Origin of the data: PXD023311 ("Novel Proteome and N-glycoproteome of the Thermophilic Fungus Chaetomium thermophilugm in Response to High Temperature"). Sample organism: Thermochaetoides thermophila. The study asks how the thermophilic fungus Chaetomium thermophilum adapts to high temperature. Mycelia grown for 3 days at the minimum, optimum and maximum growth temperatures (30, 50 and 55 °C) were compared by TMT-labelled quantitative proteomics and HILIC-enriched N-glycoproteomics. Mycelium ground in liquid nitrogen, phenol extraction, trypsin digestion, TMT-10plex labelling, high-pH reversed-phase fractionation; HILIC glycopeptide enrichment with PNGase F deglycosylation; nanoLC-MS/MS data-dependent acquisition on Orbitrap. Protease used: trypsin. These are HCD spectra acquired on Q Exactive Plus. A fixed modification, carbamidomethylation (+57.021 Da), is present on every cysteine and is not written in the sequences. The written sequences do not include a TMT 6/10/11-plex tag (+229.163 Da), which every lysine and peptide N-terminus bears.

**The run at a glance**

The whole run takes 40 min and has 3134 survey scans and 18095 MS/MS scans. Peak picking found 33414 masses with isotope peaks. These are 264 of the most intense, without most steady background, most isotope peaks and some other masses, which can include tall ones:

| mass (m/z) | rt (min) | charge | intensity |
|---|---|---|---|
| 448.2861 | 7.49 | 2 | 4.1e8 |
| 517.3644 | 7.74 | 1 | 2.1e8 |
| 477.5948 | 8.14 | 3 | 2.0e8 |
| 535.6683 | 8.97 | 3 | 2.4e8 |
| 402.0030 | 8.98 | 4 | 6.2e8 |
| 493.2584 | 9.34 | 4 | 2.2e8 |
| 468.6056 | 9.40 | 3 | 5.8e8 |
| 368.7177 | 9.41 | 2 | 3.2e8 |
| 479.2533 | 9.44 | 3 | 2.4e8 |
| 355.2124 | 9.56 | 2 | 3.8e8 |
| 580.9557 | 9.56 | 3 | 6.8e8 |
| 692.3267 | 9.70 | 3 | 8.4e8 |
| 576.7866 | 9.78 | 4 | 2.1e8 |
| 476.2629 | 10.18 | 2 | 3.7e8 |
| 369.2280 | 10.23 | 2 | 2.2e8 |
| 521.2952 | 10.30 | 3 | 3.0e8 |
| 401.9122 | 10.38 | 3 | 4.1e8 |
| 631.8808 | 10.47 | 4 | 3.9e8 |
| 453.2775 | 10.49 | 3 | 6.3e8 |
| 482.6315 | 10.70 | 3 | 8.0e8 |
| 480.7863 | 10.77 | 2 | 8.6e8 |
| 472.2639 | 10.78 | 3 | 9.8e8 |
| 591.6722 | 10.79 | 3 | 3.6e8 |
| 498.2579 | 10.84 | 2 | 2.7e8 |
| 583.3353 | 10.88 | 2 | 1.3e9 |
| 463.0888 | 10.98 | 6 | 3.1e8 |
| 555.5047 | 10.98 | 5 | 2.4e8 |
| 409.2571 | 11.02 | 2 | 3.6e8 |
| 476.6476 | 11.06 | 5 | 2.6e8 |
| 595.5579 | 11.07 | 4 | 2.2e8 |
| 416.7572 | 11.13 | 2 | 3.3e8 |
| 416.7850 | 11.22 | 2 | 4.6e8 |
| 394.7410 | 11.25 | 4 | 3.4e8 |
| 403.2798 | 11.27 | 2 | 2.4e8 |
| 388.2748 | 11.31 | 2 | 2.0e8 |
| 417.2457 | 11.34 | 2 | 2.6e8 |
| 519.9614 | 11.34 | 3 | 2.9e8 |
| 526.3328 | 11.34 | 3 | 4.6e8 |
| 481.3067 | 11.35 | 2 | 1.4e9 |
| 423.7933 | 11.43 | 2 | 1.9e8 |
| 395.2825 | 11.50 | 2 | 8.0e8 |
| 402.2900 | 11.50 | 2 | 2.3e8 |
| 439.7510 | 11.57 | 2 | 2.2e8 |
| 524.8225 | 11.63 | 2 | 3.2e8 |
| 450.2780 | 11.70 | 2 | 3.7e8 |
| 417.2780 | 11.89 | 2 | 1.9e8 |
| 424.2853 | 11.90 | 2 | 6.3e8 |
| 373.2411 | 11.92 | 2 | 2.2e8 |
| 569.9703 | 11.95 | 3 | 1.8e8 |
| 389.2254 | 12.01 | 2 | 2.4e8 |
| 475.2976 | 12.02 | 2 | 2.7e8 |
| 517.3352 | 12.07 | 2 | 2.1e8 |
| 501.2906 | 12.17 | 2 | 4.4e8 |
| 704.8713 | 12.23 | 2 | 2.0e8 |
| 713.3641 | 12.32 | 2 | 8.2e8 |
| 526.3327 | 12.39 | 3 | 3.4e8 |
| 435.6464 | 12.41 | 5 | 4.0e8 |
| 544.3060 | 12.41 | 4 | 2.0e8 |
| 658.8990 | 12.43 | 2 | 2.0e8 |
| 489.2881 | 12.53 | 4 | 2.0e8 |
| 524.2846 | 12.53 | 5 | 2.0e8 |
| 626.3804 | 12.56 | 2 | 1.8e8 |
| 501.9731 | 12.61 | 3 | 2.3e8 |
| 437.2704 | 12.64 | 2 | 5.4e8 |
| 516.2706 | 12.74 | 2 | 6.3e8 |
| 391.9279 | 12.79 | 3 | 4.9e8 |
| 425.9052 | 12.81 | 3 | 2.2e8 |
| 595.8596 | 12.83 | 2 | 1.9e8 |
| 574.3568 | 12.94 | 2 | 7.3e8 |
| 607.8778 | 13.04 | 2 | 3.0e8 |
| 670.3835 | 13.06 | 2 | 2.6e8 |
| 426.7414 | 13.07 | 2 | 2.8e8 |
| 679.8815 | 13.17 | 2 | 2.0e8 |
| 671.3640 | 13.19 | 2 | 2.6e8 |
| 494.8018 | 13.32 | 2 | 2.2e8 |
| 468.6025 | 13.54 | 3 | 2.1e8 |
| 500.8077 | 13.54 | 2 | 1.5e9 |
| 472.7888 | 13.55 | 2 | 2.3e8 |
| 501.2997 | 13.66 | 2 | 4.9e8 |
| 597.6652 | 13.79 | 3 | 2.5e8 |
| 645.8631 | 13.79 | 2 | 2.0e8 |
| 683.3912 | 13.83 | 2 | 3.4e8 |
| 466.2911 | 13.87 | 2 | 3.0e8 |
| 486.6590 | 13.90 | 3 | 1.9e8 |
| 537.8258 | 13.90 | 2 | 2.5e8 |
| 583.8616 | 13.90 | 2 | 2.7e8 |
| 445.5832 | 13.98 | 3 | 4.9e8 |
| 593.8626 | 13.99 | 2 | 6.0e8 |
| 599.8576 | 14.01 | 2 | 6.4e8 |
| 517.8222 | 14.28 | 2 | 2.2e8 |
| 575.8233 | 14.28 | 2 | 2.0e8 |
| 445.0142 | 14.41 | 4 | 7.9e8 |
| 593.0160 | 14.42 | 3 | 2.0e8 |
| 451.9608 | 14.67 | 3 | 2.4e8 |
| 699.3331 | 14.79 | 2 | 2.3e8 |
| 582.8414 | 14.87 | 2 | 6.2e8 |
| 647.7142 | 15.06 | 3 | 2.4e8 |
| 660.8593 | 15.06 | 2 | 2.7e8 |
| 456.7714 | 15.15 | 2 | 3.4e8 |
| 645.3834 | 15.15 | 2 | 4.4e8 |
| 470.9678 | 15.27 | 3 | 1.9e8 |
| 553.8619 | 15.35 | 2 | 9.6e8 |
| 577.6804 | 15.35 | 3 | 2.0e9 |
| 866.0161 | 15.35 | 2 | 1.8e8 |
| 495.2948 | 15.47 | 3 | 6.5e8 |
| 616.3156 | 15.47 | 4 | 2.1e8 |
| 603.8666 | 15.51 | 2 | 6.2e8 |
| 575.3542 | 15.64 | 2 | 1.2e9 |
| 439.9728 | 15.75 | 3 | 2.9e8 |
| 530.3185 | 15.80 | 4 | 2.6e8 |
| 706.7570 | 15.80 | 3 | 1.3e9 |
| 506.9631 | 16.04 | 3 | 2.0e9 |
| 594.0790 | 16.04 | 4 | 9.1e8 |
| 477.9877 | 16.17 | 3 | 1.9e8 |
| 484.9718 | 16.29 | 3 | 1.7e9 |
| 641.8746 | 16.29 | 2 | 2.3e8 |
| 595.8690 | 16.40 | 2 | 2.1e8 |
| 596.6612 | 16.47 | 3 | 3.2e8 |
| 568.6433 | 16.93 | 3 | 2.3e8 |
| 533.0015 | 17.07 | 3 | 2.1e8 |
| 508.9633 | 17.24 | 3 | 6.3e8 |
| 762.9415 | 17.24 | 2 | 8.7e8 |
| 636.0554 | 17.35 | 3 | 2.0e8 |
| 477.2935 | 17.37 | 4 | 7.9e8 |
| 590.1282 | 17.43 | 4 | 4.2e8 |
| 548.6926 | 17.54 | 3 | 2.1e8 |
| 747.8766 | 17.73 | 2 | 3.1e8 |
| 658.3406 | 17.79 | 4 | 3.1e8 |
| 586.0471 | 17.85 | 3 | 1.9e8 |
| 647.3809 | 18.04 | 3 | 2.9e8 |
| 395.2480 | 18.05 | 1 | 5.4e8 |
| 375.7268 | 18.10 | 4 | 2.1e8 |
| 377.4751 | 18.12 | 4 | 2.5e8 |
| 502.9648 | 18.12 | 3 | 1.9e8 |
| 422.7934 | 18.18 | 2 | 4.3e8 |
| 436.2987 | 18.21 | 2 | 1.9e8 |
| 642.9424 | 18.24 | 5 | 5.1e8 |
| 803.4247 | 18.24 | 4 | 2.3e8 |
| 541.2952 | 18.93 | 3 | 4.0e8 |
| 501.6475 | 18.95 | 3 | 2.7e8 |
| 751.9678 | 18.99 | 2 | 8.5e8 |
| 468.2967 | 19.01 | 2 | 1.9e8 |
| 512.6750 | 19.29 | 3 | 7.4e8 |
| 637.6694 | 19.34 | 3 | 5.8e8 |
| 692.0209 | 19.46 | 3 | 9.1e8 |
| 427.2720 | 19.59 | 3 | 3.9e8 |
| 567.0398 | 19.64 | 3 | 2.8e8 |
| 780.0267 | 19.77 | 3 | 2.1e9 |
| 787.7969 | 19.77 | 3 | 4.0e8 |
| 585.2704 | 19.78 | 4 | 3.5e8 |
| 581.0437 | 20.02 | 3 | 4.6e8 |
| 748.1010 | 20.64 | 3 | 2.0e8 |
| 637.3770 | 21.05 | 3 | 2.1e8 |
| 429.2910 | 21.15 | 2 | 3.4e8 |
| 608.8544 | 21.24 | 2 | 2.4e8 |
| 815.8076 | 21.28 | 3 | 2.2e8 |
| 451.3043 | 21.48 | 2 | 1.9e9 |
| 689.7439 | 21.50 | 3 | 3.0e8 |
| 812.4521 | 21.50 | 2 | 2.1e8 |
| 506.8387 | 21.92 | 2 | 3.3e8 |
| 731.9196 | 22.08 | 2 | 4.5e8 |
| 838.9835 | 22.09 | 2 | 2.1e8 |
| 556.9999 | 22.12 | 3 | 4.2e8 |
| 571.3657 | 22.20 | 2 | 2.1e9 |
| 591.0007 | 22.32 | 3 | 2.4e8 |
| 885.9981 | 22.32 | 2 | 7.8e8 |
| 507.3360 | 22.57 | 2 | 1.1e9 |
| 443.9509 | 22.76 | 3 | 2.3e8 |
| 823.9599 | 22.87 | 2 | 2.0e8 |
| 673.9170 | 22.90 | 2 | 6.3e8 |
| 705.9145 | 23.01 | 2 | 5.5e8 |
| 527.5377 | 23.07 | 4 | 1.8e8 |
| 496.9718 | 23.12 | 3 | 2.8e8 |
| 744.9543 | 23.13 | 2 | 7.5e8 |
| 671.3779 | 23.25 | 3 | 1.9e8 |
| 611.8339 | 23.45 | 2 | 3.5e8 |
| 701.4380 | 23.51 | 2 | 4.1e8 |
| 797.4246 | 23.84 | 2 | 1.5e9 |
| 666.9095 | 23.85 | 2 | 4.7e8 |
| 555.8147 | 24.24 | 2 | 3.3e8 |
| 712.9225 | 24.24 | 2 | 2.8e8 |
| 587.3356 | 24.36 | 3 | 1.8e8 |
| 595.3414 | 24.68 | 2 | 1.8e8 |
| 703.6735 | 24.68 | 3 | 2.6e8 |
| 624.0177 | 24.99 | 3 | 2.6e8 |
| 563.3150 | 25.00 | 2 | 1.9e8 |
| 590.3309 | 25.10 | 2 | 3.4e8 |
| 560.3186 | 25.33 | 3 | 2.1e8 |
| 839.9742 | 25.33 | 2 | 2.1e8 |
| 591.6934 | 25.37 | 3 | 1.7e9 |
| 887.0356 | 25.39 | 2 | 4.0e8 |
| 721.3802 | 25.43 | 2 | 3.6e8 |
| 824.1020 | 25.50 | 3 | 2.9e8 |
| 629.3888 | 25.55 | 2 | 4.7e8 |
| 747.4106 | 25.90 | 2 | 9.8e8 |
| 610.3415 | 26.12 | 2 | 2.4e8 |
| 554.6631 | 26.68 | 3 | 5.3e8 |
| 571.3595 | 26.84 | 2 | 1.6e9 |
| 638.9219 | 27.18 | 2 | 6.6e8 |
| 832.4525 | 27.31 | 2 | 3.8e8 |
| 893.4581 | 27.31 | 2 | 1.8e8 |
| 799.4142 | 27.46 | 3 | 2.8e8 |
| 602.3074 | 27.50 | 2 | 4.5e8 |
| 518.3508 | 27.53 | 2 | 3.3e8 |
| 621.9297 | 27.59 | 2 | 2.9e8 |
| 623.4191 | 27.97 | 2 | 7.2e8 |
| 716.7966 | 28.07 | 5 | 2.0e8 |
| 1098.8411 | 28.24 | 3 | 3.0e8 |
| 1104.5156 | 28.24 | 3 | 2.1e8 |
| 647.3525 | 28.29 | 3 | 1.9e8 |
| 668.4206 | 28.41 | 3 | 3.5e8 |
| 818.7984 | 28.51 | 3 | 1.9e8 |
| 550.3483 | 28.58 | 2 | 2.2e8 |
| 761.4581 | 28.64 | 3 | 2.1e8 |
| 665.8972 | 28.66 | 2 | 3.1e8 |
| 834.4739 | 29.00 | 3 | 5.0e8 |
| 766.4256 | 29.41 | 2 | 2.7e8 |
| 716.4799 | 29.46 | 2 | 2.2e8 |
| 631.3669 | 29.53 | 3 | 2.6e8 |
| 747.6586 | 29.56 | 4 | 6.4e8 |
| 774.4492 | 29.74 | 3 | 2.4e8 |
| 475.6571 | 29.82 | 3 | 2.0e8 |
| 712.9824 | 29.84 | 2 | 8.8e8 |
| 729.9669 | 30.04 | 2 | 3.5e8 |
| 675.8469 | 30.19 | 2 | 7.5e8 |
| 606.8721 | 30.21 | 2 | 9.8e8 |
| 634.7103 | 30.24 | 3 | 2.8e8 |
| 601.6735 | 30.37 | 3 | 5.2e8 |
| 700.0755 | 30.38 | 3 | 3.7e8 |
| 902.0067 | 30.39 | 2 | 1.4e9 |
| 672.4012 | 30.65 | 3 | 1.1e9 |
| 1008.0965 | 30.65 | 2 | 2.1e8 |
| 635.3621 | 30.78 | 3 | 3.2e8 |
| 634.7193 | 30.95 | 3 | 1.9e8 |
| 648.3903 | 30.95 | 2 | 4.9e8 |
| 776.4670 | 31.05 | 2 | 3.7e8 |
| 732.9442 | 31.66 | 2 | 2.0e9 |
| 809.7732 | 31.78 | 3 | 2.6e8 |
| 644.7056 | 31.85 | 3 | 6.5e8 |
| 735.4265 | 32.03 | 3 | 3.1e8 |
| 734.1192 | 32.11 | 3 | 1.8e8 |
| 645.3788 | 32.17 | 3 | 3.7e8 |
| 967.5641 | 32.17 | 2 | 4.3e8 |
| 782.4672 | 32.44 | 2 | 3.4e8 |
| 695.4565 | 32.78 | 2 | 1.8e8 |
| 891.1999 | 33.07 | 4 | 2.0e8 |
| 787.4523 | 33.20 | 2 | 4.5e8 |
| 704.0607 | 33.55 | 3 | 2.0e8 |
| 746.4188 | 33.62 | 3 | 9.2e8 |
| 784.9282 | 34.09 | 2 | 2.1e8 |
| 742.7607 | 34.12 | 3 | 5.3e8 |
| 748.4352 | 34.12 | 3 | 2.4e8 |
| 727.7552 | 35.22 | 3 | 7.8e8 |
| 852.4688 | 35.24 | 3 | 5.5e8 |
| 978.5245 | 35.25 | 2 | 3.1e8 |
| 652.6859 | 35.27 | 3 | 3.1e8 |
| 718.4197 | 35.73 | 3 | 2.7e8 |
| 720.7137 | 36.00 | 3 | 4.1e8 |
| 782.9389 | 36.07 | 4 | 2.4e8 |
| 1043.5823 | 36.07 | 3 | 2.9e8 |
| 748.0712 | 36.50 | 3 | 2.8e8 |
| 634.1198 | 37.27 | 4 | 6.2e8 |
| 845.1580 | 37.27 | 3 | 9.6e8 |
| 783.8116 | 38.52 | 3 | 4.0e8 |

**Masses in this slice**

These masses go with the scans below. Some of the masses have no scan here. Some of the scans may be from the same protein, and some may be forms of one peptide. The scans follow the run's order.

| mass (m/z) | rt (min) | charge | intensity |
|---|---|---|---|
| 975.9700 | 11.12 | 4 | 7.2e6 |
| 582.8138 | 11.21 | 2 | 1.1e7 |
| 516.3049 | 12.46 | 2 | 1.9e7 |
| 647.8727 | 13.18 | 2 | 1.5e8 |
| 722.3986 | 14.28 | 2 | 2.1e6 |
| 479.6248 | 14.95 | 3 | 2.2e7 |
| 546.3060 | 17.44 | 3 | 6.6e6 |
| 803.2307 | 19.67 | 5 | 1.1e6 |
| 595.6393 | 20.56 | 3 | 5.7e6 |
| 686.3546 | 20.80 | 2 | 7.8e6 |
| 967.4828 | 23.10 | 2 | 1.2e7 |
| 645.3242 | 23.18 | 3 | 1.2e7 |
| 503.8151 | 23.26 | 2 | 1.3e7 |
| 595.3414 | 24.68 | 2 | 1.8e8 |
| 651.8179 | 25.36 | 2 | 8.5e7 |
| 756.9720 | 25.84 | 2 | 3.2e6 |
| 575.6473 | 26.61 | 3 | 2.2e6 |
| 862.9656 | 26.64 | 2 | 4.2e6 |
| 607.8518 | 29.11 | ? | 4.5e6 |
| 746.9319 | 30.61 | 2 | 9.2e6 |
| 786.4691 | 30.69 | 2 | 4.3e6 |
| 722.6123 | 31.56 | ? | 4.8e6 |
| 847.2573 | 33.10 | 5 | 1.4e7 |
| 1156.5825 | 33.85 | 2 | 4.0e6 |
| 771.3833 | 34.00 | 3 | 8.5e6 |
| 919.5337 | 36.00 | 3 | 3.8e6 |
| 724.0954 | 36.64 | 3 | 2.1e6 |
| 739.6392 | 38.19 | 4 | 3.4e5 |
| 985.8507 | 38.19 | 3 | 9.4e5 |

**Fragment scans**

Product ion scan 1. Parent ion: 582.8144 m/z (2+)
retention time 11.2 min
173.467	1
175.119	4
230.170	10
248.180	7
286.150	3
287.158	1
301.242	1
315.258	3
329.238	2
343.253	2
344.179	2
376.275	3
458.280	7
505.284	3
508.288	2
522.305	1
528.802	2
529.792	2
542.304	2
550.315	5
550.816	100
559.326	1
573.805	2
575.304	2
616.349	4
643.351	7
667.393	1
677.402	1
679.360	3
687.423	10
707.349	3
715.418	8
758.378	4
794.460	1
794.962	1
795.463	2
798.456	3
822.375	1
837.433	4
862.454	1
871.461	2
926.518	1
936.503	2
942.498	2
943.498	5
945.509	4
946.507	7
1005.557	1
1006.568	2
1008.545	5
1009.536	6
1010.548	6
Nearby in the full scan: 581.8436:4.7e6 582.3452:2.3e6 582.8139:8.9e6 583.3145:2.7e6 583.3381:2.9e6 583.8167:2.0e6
Possible peptides:
  IDTGVM[Oxidation]QR - 0.99
Peak labels: 175.12 = y1; 230.17 = cleaved tag; 286.15 = y2-NH3; 315.26 = a1; 343.25 = b1; 458.28 = b2; 542.30 = y5-CH4SO; 550.82 = precursor-CH4SO++; 559.33 = b3; 573.81 = precursor-H2O++; 616.35 = b4; 643.35 = y6-CH4SO; 687.42 = a5; 707.35 = y6; 715.42 = b5; 758.38 = y7-CH4SO; 798.46 = b6-CH4SO; 822.38 = y7; 862.45 = b6; 926.52 = b7-CH4SO

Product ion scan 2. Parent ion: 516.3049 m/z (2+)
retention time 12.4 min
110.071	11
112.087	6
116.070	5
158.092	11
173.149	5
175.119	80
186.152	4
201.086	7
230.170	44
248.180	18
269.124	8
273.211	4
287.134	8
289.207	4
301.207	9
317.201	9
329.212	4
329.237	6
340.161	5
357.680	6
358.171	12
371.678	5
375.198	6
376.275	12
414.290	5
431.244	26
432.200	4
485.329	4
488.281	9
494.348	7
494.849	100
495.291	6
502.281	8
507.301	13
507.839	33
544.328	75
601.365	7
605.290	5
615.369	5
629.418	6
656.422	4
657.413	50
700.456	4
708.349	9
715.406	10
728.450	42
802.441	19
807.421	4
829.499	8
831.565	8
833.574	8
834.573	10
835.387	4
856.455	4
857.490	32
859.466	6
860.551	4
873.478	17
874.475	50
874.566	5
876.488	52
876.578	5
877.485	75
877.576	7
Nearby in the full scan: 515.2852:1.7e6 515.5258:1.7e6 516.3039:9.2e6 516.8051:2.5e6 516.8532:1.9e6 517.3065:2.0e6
Possible peptides:
  SNIIAER - 0.99
Peak labels: 112.09 = imm R-NH3; 158.09 = y1-NH3; 175.12 = y1; 230.17 = cleaved tag; 287.13 = y2-NH3; 289.21 = a1; 317.20 = b1; 358.17 = y3-NH3; 375.20 = y3; 431.24 = b2; 488.28 = y4; 507.30 = precursor-H2O++; 544.33 = b3; 601.37 = y5; 629.42 = a4; 657.41 = b4; 700.46 = a5; 715.41 = y6; 728.45 = b5; 829.50 = a6; 857.49 = b6

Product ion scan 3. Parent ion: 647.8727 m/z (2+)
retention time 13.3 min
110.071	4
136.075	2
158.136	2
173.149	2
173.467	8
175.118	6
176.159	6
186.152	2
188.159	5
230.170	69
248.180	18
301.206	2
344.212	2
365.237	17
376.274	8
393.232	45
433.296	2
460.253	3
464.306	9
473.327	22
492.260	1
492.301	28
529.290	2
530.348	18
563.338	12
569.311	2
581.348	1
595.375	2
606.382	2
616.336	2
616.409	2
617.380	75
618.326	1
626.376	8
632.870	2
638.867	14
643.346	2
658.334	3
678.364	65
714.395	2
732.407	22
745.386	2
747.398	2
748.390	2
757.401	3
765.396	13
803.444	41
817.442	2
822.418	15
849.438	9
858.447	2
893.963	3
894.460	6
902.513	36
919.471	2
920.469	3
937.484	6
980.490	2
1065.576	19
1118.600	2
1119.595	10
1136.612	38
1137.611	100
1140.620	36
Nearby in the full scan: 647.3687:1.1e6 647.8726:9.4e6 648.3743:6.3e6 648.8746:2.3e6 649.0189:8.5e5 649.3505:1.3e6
Possible peptides:
  YVADSGPK - 0.99
Peak labels: 136.08 = imm Y; 230.17 = cleaved tag; 365.24 = a1; 376.27 = y1; 393.23 = b1; 464.31 = a2; 473.33 = y2; 492.30 = b2; 530.35 = y3; 563.34 = b3; 617.38 = y4; 638.87 = precursor-H2O++; 678.36 = b4; 714.40 = y5-H2O; 732.41 = y5; 765.40 = b5; 803.44 = y6; 822.42 = b6; 902.51 = y7; 919.47 = b7

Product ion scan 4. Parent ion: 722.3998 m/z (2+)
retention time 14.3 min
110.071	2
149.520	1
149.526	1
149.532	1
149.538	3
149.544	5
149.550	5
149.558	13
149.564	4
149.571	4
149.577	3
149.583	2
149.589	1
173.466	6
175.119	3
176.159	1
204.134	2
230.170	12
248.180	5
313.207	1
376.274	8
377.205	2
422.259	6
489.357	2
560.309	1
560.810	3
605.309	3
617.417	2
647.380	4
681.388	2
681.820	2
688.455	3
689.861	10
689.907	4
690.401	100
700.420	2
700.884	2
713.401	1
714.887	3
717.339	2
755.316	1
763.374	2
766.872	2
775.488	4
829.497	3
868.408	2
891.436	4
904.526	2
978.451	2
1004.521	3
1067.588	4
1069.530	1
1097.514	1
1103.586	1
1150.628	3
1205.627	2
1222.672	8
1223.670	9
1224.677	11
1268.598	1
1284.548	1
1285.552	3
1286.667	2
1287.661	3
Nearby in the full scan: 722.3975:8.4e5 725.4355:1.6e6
Possible peptides:
  M[Oxidation]YESAQIK - 0.90
Peak labels: 230.17 = cleaved tag; 376.27 = y1; 377.21 = b1; 489.36 = y2; 605.31 = b3-CH4SO; 617.42 = y3; 688.46 = y4; 690.40 = precursor-CH4SO++; 775.49 = y5; 891.44 = b6-CH4SO; 904.53 = y6; 1004.52 = b7-CH4SO; 1067.59 = y7

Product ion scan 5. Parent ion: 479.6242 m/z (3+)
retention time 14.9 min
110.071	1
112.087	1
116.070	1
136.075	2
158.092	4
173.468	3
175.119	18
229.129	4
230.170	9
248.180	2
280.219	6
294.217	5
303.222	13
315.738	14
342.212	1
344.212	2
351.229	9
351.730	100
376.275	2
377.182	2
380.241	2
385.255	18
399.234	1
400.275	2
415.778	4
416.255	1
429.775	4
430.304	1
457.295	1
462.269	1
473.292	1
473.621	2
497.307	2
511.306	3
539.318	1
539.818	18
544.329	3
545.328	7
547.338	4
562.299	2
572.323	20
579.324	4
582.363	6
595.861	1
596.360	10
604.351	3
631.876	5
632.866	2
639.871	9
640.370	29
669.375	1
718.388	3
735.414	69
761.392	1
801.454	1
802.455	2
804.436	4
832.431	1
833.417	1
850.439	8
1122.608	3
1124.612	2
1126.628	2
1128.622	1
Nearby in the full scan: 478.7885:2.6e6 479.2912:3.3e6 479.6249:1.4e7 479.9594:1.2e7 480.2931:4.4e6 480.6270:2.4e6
Possible peptides:
  KN[Deamidated]GVYGLAR - 0.99
Peak labels: 112.09 = imm R-NH3; 136.08 = imm Y; 158.09 = y1-NH3; 175.12 = y1; 229.13 = y2-NH3; 230.17 = cleaved tag; 294.22 = b1++; 342.21 = y3-NH3; 351.73 = b2++; 377.18 = GVYG internal; 380.24 = b3++; 399.23 = y4-NH3; 429.78 = b4++; 473.62 = precursor-H2O+++; 511.31 = b5++; 539.82 = b6++; 562.30 = y5-NH3; 579.32 = y5; 596.36 = b7++; 631.88 = b8++; 718.39 = y7-NH3; 735.41 = y7; 833.42 = y8-NH3; 850.44 = y8

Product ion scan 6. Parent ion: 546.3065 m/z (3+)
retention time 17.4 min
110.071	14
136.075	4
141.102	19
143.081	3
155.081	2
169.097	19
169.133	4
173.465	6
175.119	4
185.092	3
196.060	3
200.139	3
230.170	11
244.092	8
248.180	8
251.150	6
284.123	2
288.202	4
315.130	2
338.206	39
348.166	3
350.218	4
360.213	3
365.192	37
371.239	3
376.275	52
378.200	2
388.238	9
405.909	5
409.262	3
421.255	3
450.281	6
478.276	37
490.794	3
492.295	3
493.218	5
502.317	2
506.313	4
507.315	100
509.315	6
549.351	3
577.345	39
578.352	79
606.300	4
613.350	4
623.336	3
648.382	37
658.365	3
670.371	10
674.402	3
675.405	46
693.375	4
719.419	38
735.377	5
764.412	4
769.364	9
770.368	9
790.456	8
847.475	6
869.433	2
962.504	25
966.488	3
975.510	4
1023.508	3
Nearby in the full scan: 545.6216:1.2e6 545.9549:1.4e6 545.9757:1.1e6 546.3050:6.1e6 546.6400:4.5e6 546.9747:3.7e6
Possible peptides: no peptide assigned
Several fragments fit a peptide of similar m/z: SAPQGPVYLCASR, charge 3, m/z 545.62; its peaks: 175.12 = y1; 388.24 = b2; 493.22 = y4; 606.30 = y5; 613.35 = b4; 670.37 = b5; 769.36 = y6

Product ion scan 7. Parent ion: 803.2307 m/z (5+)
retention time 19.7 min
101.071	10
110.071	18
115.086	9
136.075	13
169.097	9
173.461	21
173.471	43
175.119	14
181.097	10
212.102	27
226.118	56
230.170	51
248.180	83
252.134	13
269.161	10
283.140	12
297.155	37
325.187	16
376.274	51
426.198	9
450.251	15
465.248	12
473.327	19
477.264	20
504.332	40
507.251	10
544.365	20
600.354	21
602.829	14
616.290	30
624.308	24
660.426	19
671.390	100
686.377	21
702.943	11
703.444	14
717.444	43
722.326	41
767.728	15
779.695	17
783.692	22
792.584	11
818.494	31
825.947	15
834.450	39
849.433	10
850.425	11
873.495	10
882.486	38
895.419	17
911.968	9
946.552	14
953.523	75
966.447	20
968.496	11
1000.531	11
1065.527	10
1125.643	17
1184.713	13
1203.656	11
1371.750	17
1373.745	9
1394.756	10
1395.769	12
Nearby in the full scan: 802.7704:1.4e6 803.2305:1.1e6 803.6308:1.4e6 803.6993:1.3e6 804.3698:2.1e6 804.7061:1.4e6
Possible peptides:
  IEGAAPNAPTAATPQAAANAPQVPGAAPAEQQTGGVQK with an M+3 precursor - 0.85
  something unlisted - 0.15
Peak labels: 101.07 = imm Q; 226.12 = PGA internal; 230.17 = cleaved tag; 283.14 = APN internal; 297.16 = PQA internal; 325.19 = PQV internal; 376.27 = y1; 426.20 = PAEQ internal; 465.25 = PGAAPA internal; 504.33 = y2; 600.35 = b4; 660.43 = y4; 671.39 = b5; 686.38 = y11++; 717.44 = y5; 818.49 = y6; 825.95 = y15-NH3++; 834.45 = y15++; 882.49 = b7; 946.55 = y7; 953.52 = b8; 1203.66 = y9; 1371.75 = y11; 1394.76 = b13; 1395.77 = b13 13C

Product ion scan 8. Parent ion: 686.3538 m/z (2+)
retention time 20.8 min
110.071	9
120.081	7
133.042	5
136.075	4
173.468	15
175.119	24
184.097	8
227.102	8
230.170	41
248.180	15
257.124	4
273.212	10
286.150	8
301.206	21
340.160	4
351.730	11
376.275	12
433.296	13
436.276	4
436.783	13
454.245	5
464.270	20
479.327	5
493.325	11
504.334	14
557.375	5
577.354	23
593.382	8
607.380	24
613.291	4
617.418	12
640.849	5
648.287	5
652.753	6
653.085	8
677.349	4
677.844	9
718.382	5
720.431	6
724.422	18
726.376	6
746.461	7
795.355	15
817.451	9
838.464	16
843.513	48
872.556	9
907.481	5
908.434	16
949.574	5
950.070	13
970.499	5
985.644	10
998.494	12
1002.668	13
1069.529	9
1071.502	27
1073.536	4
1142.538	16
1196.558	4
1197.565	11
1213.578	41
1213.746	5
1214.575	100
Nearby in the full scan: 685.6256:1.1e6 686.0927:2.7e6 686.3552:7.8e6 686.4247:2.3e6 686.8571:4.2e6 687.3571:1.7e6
Possible peptides:
  AYLFNCAQR - 0.99
Peak labels: 120.08 = imm F; 133.04 = imm C(cam); 136.08 = imm Y; 175.12 = y1; 230.17 = cleaved tag; 273.21 = a1; 286.15 = y2-NH3; 301.21 = b1; 436.28 = a2; 464.27 = b2; 577.35 = b3; 648.29 = y5; 677.35 = precursor-H2O++; 677.84 = precursor-NH3++; 724.42 = b4; 795.36 = y6; 838.46 = b5; 908.43 = y7; 970.50 = a6; 998.49 = b6; 1069.53 = b7; 1071.50 = y8

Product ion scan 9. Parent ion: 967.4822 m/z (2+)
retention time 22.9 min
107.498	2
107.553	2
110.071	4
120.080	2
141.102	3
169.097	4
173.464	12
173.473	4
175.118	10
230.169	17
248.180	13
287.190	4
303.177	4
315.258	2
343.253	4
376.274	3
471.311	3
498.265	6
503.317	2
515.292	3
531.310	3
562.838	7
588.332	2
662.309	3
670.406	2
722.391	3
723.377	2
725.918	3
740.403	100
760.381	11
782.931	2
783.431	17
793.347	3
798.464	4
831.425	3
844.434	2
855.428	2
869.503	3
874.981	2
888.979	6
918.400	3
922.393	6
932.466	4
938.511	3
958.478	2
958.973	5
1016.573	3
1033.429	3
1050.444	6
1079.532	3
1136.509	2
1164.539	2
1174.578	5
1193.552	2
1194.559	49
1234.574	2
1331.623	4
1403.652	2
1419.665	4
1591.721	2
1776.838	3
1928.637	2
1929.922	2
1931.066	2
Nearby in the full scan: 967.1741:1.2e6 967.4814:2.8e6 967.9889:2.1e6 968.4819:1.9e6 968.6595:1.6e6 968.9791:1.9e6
Possible peptides:
  GPFGGDATFDPQPSGVR - 0.99
Peak labels: 120.08 = imm F; 175.12 = y1; 230.17 = cleaved tag; 287.19 = b1; 498.27 = y5-NH3; 503.32 = a3; 515.29 = y5; 531.31 = b3; 588.33 = b4; 722.39 = y7-H2O; 723.38 = y7-NH3; 740.40 = y7; 760.38 = b6; 831.43 = b7; 855.43 = y8; 932.47 = b8; 958.48 = precursor-H2O++; 958.97 = precursor-NH3++; 1079.53 = b9; 1174.58 = y11; 1194.56 = b10; 1403.65 = y14; 1419.67 = b12

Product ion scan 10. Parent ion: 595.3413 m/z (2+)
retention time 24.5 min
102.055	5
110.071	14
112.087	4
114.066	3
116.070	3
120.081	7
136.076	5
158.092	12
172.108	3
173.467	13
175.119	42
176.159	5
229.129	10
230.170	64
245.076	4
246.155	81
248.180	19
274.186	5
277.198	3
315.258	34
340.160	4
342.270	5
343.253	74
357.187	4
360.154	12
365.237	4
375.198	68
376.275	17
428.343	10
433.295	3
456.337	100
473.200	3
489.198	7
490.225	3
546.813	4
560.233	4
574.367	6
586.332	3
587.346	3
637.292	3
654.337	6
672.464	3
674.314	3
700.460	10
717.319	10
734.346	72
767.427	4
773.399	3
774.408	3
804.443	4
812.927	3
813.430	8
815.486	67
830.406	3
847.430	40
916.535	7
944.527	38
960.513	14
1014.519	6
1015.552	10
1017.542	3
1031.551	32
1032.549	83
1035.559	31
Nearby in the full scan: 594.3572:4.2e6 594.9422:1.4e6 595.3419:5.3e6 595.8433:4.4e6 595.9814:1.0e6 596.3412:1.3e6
Possible peptides:
  IIPFDEAR - 0.99
Peak labels: 102.06 = imm E; 112.09 = imm R-NH3; 120.08 = imm F; 158.09 = y1-NH3; 175.12 = y1; 229.13 = y2-NH3; 230.17 = cleaved tag; 245.08 = DE internal; 246.16 = y2; 315.26 = a1; 343.25 = b1; 357.19 = y3-H2O; 360.15 = PFD internal; 375.20 = y3; 428.34 = a2; 456.34 = b2; 473.20 = y4-NH3; 489.20 = PFDE internal; 490.23 = y4; 560.23 = PFDEA internal; 586.33 = precursor-H2O++; 637.29 = y5; 672.46 = a4; 700.46 = b4; 717.32 = y6-NH3; 734.35 = y6; 815.49 = b5; 830.41 = y7-NH3; 847.43 = y7; 916.54 = a6; 944.53 = b6

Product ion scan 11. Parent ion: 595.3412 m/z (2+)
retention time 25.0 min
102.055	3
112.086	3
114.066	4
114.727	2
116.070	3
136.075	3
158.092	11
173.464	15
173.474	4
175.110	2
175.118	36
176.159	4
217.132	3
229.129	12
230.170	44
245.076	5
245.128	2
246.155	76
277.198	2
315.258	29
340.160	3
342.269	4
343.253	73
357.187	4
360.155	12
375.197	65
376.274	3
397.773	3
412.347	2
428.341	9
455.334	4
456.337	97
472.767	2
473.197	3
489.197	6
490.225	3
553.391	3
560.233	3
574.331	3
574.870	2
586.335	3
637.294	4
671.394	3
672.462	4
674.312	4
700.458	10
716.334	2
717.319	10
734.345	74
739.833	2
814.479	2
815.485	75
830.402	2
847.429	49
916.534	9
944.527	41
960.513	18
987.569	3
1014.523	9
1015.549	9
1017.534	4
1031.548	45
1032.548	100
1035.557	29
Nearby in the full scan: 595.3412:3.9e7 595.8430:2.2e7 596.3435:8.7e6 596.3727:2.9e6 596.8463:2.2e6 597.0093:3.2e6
Same precursor as scan 10. The peaks in common include that scan's b6, y1, y2, y3, y4, y5, y6 and y7.
Possible peptides:
  IIPFDEAR - 0.99
Peak labels: 102.06 = imm E; 112.09 = imm R-NH3; 158.09 = y1-NH3; 175.12 = y1; 217.13 = PF-CO internal; 229.13 = y2-NH3; 230.17 = cleaved tag; 245.08 = DE internal; 245.13 = PF internal; 246.16 = y2; 315.26 = a1; 343.25 = b1; 357.19 = y3-H2O; 360.16 = PFD internal; 375.20 = y3; 428.34 = a2; 456.34 = b2; 473.20 = y4-NH3; 489.20 = PFDE internal; 490.23 = y4; 553.39 = b3; 560.23 = PFDEA internal; 586.34 = precursor-H2O++; 637.29 = y5; 672.46 = a4; 700.46 = b4; 716.33 = y6-H2O; 717.32 = y6-NH3; 734.35 = y6; 815.49 = b5; 830.40 = y7-NH3; 847.43 = y7; 916.53 = a6; 944.53 = b6

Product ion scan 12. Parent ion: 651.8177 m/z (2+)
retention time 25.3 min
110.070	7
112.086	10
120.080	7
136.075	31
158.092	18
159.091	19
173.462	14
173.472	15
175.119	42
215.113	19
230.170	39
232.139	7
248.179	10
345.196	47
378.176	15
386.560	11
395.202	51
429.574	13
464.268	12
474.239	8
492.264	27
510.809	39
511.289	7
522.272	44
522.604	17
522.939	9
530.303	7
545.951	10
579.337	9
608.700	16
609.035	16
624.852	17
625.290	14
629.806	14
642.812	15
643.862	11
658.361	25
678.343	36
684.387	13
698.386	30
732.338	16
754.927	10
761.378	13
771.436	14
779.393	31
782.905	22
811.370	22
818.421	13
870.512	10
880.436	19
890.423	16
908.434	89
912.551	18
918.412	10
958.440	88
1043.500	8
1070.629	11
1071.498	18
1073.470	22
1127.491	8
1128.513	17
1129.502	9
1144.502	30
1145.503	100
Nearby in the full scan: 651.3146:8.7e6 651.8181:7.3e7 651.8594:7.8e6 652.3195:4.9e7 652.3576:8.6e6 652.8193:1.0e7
Possible peptides:
  DFWTEYGR - 0.99
Peak labels: 112.09 = imm R-NH3; 120.08 = imm F; 136.08 = imm Y; 158.09 = y1-NH3; 159.09 = imm W; 175.12 = y1; 215.11 = y2-NH3; 230.17 = cleaved tag; 232.14 = y2; 345.20 = b1; 378.18 = y3-NH3; 395.20 = y3; 464.27 = a2; 492.26 = b2; 625.29 = y5; 642.81 = precursor-H2O++; 678.34 = b3; 761.38 = b4-H2O; 779.39 = b4; 811.37 = y6; 880.44 = a5; 890.42 = b5-H2O; 908.43 = b5; 958.44 = y7; 1043.50 = a6; 1071.50 = b6; 1128.51 = b7

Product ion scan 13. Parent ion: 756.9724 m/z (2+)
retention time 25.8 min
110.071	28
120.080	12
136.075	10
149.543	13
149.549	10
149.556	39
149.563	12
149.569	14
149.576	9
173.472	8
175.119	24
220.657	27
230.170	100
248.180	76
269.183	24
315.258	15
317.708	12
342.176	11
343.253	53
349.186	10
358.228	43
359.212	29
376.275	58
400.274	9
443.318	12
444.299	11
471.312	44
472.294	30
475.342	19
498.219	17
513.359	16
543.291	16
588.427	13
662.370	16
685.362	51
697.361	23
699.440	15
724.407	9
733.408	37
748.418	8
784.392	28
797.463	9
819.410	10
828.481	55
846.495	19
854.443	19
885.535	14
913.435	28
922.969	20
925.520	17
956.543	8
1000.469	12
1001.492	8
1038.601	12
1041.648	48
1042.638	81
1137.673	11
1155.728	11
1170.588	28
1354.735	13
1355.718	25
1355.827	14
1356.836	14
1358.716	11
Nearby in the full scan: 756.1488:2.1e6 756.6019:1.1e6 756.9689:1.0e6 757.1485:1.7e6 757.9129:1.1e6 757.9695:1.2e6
Possible peptides:
  QIPVEQ[Deamidated]LVK - 0.55
  something unlisted - 0.45
Peak labels: 230.17 = cleaved tag; 358.23 = b1; 376.28 = y1; 443.32 = a2; 471.31 = b2; 475.34 = y2; 588.43 = y3; 925.52 = b6; 1038.60 = b7; 1042.64 = y7; 1137.67 = b8; 1155.73 = y8

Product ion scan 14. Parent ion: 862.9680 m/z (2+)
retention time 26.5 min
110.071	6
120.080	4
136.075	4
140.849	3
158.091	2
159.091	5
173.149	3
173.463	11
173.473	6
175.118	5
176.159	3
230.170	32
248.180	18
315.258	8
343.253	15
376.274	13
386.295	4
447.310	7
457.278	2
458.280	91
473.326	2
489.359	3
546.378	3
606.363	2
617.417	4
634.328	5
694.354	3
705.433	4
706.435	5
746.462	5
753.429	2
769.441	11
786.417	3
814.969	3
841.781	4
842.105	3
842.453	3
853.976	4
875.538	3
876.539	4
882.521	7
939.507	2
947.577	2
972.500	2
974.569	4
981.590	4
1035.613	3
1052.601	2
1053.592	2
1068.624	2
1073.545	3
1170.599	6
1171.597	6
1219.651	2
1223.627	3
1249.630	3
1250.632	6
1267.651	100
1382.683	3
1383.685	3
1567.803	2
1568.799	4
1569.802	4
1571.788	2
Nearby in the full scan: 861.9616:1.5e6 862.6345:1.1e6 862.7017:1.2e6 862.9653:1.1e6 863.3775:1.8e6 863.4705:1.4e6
Possible peptides:
  LDPPTWLQQNAGR - 0.99
Peak labels: 158.09 = y1-NH3; 159.09 = imm W; 175.12 = y1; 230.17 = cleaved tag; 315.26 = a1; 343.25 = b1; 458.28 = b2; 634.33 = y11++; 753.43 = b5; 786.42 = y7; 939.51 = b6; 972.50 = y8; 1052.60 = b7; 1073.55 = y9; 1170.60 = y10; 1171.60 = y10 13C; 1249.63 = y11-H2O; 1250.63 = y11-NH3; 1267.65 = y11; 1382.68 = y12; 1383.69 = y12 13C

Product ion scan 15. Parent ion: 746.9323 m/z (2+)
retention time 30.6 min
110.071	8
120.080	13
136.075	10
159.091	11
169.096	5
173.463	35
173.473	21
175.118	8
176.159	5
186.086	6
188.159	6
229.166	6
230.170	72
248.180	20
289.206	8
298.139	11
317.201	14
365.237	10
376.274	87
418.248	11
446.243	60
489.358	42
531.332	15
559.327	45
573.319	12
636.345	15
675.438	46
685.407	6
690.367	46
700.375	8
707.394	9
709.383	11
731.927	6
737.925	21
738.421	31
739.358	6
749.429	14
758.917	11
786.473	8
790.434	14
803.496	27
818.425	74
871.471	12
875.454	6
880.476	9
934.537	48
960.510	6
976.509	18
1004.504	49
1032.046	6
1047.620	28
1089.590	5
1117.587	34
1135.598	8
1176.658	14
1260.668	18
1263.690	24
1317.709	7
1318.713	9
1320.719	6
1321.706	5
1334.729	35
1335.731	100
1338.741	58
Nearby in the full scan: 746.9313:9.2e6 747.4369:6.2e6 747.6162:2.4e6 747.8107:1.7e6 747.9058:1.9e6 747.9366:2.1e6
Possible peptides:
  SEIMQWIK - 0.99
Peak labels: 159.09 = imm W; 230.17 = cleaved tag; 289.21 = a1; 317.20 = b1; 376.27 = y1; 418.25 = a2; 446.24 = b2; 489.36 = y2; 531.33 = a3; 559.33 = b3; 675.44 = y3; 690.37 = b4; 737.93 = precursor-H2O++; 738.42 = precursor-NH3++; 786.47 = y4-NH3; 790.43 = a5; 803.50 = y4; 818.43 = b5; 934.54 = y5; 976.51 = a6; 1004.50 = b6; 1047.62 = y6; 1089.59 = a7; 1117.59 = b7; 1176.66 = y7

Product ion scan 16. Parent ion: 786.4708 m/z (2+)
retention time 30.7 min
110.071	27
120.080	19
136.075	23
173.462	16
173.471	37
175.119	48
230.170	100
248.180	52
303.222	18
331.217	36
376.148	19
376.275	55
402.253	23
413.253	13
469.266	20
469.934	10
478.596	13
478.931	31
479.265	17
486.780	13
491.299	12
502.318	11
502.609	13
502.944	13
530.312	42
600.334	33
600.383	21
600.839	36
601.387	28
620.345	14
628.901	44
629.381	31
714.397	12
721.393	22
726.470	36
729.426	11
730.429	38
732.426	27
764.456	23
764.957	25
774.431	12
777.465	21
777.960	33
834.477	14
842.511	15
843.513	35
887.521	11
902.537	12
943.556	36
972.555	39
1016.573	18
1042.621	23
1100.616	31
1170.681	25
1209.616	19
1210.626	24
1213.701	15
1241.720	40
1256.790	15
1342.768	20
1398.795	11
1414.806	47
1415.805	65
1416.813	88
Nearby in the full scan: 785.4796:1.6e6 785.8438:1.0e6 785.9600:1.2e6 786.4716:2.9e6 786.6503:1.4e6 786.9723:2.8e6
Possible peptides:
  TAQVTLEQLLAR - 0.99
Peak labels: 175.12 = y1; 230.17 = cleaved tag; 303.22 = a1; 331.22 = b1; 402.25 = b2; 502.32 = a3; 530.31 = b3; 600.38 = y5; 601.39 = a4; 629.38 = b4; 729.43 = y6; 730.43 = b5; 777.47 = precursor-H2O++; 777.96 = precursor-NH3++; 842.51 = y7; 843.51 = b6; 943.56 = y8; 972.56 = b7; 1042.62 = y9; 1100.62 = b8; 1170.68 = y10; 1213.70 = b9; 1241.72 = y11

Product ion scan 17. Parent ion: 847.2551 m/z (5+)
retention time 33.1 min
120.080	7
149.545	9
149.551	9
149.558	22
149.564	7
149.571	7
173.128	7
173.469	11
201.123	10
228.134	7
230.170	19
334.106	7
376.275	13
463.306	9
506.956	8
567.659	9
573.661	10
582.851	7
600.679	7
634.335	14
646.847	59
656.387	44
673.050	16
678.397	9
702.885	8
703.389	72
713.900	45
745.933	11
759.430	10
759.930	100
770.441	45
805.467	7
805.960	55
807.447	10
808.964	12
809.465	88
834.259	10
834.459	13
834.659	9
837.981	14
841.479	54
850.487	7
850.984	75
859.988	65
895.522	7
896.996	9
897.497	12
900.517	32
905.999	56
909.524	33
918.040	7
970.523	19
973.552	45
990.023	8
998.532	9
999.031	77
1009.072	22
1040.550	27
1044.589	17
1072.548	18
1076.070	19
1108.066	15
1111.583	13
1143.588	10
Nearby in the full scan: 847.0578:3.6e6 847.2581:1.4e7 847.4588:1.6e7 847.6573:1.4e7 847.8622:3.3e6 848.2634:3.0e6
Possible peptides: unidentified

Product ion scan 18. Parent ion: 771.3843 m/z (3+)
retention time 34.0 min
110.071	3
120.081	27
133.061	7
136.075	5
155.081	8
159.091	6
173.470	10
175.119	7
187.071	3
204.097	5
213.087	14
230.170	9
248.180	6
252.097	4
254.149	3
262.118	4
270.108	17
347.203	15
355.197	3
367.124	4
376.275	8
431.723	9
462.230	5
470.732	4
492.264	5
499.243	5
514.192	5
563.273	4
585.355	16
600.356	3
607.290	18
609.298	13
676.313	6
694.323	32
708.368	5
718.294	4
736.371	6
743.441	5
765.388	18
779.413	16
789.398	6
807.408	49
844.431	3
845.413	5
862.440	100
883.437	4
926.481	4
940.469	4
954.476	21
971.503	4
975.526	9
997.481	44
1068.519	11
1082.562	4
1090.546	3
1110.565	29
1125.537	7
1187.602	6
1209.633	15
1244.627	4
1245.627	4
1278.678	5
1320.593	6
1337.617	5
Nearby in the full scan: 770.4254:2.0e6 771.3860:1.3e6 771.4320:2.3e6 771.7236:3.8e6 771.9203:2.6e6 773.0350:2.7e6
Possible peptides:
  FDDSIFNGPDLPGVFDTAR - 0.99
Peak labels: 120.08 = imm F; 155.08 = GP internal; 175.12 = y1; 213.09 = PD internal; 230.17 = cleaved tag; 254.15 = PGV internal; 262.12 = FN internal; 270.11 = GPD internal; 347.20 = y3; 431.72 = y8++; 462.23 = y4; 492.26 = b2; 607.29 = b3; 609.30 = y5; 676.31 = b4-H2O; 694.32 = b4; 708.37 = y6; 765.39 = y7; 779.41 = a5; 789.40 = b5-H2O; 807.41 = b5; 844.43 = y8-H2O; 845.41 = y8-NH3; 862.44 = y8; 926.48 = a6; 954.48 = b6; 975.53 = y9; 1068.52 = b7; 1090.55 = y10; 1125.54 = b8; 1187.60 = y11; 1244.63 = y12; 1245.63 = y12 13C; 1320.59 = b10-NH3; 1337.62 = b10

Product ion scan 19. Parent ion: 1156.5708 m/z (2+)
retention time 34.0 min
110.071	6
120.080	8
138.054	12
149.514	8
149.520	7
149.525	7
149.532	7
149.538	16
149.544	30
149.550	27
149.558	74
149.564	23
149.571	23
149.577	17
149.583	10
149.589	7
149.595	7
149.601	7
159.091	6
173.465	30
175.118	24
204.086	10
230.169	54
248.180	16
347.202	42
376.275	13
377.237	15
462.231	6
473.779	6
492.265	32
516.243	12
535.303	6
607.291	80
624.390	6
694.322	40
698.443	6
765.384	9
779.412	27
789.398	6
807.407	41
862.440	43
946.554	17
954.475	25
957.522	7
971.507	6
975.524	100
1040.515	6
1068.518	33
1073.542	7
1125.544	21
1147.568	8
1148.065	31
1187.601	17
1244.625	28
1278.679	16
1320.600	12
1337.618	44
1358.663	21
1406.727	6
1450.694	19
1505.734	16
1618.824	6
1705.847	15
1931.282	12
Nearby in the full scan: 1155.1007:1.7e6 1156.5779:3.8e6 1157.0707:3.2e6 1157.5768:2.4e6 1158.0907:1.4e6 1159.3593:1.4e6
The same neutral mass as scan 18, at another charge and at about the same time. Recurring here: scan 18's y1, y3, y4, y7, y8, y9, y11 and y12.
Possible peptides:
  FDDSIFNGPDLPGVFDTAR - 0.99
Peak labels: 120.08 = imm F; 175.12 = y1; 230.17 = cleaved tag; 347.20 = y3; 377.24 = b1; 462.23 = y4; 492.27 = b2; 516.24 = PGVFD internal; 607.29 = b3; 694.32 = b4; 765.38 = y7; 779.41 = a5; 789.40 = b5-H2O; 807.41 = b5; 862.44 = y8; 954.48 = b6; 957.52 = y9-H2O; 975.52 = y9; 1040.52 = a7; 1068.52 = b7; 1125.54 = b8; 1147.57 = precursor-H2O++; 1148.07 = precursor-NH3++; 1187.60 = y11; 1244.63 = y12; 1320.60 = b10-NH3; 1337.62 = b10; 1358.66 = y13; 1450.69 = b11; 1505.73 = y14; 1618.82 = y15; 1705.85 = y16

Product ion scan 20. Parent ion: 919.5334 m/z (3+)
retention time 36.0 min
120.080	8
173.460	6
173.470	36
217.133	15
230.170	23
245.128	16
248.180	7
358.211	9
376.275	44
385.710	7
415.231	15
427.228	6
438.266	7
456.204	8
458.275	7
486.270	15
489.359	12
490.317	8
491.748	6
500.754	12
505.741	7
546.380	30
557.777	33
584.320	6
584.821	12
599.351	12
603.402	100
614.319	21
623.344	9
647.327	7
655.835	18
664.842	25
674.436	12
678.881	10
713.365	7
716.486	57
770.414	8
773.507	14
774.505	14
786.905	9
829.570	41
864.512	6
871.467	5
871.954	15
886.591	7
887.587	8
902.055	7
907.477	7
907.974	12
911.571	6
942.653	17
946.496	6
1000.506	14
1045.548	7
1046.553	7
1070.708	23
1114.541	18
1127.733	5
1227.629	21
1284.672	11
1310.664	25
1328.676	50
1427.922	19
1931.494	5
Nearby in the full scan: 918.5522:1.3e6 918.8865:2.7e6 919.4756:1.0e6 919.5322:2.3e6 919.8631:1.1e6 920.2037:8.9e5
Possible peptides:
  AHANFTENLTPFLGALLIGGLK with an M+1 precursor - 0.99
Peak labels: 120.08 = imm F; 217.13 = PF-CO internal; 230.17 = cleaved tag; 245.13 = PF internal; 358.21 = PFL internal; 376.28 = y1; 385.71 = b5++; 415.23 = PFLG internal; 427.23 = b6-H2O++; 438.27 = b2; 486.27 = PFLGA internal; 489.36 = y2; 491.75 = b7-H2O++; 500.75 = b7++; 546.38 = y3; 557.78 = b8++; 599.35 = PFLGAL internal; 603.40 = y4; 614.32 = b9++; 623.34 = b4; 655.84 = b10-H2O++; 664.84 = b10++; 713.37 = b11++; 716.49 = y5; 770.41 = b5; 786.91 = b12++; 829.57 = y6; 871.47 = b6; 871.95 = b14++; 907.48 = b15++; 907.97 = b15++ 13C; 942.65 = y7; 1000.51 = b7; 1070.71 = y9; 1114.54 = b8; 1227.63 = b9; 1310.66 = b10-H2O; 1328.68 = b10; 1427.92 = y12

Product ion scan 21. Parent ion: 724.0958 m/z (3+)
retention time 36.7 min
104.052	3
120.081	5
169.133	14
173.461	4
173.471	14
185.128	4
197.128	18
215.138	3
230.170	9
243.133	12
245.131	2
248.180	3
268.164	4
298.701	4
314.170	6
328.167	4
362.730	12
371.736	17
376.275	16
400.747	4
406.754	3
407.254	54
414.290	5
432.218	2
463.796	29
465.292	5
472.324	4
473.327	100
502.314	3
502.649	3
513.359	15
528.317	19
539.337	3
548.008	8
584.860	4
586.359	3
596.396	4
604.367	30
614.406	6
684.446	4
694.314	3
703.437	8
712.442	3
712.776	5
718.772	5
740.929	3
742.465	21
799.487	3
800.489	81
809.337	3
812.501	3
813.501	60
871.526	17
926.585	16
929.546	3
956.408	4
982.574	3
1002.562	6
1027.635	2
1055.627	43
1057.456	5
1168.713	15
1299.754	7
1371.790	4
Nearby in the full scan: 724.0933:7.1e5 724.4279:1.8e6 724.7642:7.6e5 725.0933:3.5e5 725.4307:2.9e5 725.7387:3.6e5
Possible peptides:
  ALVTQALELMAPVMPK - 0.99
Peak labels: 104.05 = imm M; 169.13 = PV-CO internal; 185.13 = AL internal; 197.13 = PV internal; 215.14 = LE-CO internal; 230.17 = cleaved tag; 243.13 = LE internal; 245.13 = LM internal; 268.16 = APV internal; 314.17 = ALE internal; 328.17 = PVM internal; 376.28 = y1; 400.75 = y5++; 414.29 = b2; 473.33 = y2; 513.36 = b3; 586.36 = y3-H2O; 596.40 = b4-H2O; 604.37 = y3; 614.41 = b4; 703.44 = y4; 742.47 = b5; 800.49 = y5; 813.50 = b6; 871.53 = y6; 926.59 = b7; 1002.56 = y7; 1027.64 = a8; 1055.63 = b8; 1168.71 = b9; 1299.75 = b10

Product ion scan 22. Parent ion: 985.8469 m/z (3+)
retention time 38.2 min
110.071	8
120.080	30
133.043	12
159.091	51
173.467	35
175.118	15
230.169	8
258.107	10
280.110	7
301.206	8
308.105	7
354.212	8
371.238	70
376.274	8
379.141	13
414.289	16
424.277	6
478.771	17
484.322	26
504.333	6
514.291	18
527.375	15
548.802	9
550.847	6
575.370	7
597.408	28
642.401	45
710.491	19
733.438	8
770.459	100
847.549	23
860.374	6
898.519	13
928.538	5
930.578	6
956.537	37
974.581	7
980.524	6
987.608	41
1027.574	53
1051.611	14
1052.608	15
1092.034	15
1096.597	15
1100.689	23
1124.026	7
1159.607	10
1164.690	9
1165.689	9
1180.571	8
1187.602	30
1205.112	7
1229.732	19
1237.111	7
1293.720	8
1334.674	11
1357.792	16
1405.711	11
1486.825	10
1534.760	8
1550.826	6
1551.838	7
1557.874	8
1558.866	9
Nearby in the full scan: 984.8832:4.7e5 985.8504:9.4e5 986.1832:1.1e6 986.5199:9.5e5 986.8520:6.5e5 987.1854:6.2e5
Possible peptides:
  ALIDQWACFAEQELGM[Oxidation]HLLLPVR - 0.99
Peak labels: 110.07 = imm H; 120.08 = imm F; 133.04 = imm C(cam); 159.09 = imm W; 175.12 = y1; 230.17 = cleaved tag; 258.11 = EQ internal; 280.11 = CF-CO internal; 301.21 = b1; 308.11 = CF internal; 354.21 = y3-NH3; 371.24 = y3; 379.14 = ACF internal; 414.29 = b2; 424.28 = y7++; 484.32 = y4; 527.38 = b3; 597.41 = y5; 642.40 = b4; 710.49 = y6; 770.46 = b5; 847.55 = y7; 928.54 = a6; 956.54 = b6; 987.61 = y9-CH4SO; 1027.57 = b7; 1051.61 = y9; 1052.61 = y9 13C; 1100.69 = y10-CH4SO; 1159.61 = a8; 1164.69 = y10; 1165.69 = y10 13C; 1187.60 = b8; 1229.73 = y11-CH4SO; 1293.72 = y11; 1334.67 = b9; 1357.79 = y12-CH4SO; 1405.71 = b10; 1486.83 = y13-CH4SO; 1534.76 = b11; 1550.83 = y13; 1551.84 = y13 13C; 1557.87 = y14-CH4SO; 1558.87 = y14-CH4SO 13C

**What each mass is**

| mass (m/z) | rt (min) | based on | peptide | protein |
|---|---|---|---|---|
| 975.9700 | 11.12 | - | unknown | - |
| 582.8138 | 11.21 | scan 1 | IDTGVM[Oxidation]QR | cAMP-dependent protein kinase regulatory subunit (G0SDM9) |
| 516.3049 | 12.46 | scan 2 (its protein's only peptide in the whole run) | SNIIAER | Brix domain-containing protein (G0RXZ3) (rests on one peptide) |
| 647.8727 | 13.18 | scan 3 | YVADSGPK | Glutathione S-transferase-like protein (G0S391) |
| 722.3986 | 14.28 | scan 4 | M[Oxidation]YESAQIK | Non-specific serine/threonine protein kinase (G0S842) |
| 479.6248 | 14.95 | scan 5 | KN[Deamidated]GVYGLAR | Phosphoglucomutase (G0S0K2) |
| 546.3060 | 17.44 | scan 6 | unknown | - |
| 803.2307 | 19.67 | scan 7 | IEGAAPNAPTAATPQAAANAPQVPGAAPAEQQTGGVQK with an M+3 precursor | Non-specific serine/threonine protein kinase (G0S842) |
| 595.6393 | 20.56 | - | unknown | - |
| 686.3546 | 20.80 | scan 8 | AYLFNCAQR | Glutathione S-transferase-like protein (G0SGH6) |
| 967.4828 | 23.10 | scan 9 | GPFGGDATFDPQPSGVR | cAMP-dependent protein kinase regulatory subunit (G0SDM9) |
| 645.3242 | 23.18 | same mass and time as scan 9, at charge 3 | GPFGGDATFDPQPSGVR | cAMP-dependent protein kinase regulatory subunit (G0SDM9) |
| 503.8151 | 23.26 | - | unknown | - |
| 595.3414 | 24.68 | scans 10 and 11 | IIPFDEAR | Glutathione S-transferase-like protein (G0S391) |
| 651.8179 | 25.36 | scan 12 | DFWTEYGR | Phosphoglucomutase (G0S0K2) |
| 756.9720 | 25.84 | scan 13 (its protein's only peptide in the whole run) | QIPVEQ[Deamidated]LVK (uncertain) | Putative microtubule binding protein (G0S410), if the peptide is right (rests on one peptide) |
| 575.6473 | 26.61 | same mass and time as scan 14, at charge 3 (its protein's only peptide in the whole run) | LDPPTWLQQNAGR | Putative ubiquitin binding protein (G0RZS8) (rests on one peptide) |
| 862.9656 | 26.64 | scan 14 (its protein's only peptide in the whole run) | LDPPTWLQQNAGR | Putative ubiquitin binding protein (G0RZS8) (rests on one peptide) |
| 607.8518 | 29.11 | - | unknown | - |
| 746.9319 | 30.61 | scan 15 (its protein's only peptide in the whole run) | SEIMQWIK | Putative GTP-binding protein (G0SDR3) (rests on one peptide) |
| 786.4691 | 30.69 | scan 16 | TAQVTLEQLLAR | Non-specific serine/threonine protein kinase (G0S842) |
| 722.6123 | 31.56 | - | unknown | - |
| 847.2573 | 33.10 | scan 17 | unknown | - |
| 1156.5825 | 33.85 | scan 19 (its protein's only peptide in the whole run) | FDDSIFNGPDLPGVFDTAR | Lysophospholipase (G0SF37) (rests on one peptide) |
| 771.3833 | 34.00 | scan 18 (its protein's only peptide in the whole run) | FDDSIFNGPDLPGVFDTAR | Lysophospholipase (G0SF37) (rests on one peptide) |
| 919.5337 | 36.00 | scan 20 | AHANFTENLTPFLGALLIGGLK with an M+1 precursor | Glutathione S-transferase-like protein (G0SGH6) |
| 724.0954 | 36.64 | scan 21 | ALVTQALELMAPVMPK | Non-specific serine/threonine protein kinase (G0S842) |
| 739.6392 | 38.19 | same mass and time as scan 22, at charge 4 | ALIDQWACFAEQELGM[Oxidation]HLLLPVR | Glutathione S-transferase-like protein (G0S391) |
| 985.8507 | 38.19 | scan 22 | ALIDQWACFAEQELGM[Oxidation]HLLLPVR | Glutathione S-transferase-like protein (G0S391) |

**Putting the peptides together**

- Scans 1 and 9: 2 peptides of cAMP-dependent protein kinase regulatory subunit (CTHT_0052350, G0SDM9, Chaetomium thermophilum). These scans cover residues 22-29 and 57-73 of its 392 residues.
- Scans 3, 10, 11 and 22: 3 peptides of Glutathione S-transferase-like protein (CTHT_0020140, G0S391, Chaetomium thermophilum). These scans cover residues 77-84, 97-119 and 125-132 of its 222 residues.
- Scans 4, 7, 16 and 21: 4 peptides of Non-specific serine/threonine protein kinase (CTHT_0029300, G0S842, Chaetomium thermophilum). These scans cover residues 1251-1262, 1952-1967, 2790-2797 and 3323-3360 of its 3893 residues.
- Scans 5 and 12: 2 peptides of Phosphoglucomutase (CTHT_0010310, G0S0K2, Chaetomium thermophilum). These scans cover residues 315-323 and 412-419 of its 554 residues.
- Scans 8 and 20: 2 peptides of Glutathione S-transferase-like protein (CTHT_0066360, G0SGH6, Chaetomium thermophilum). These scans cover residues 59-89 of its 149 residues.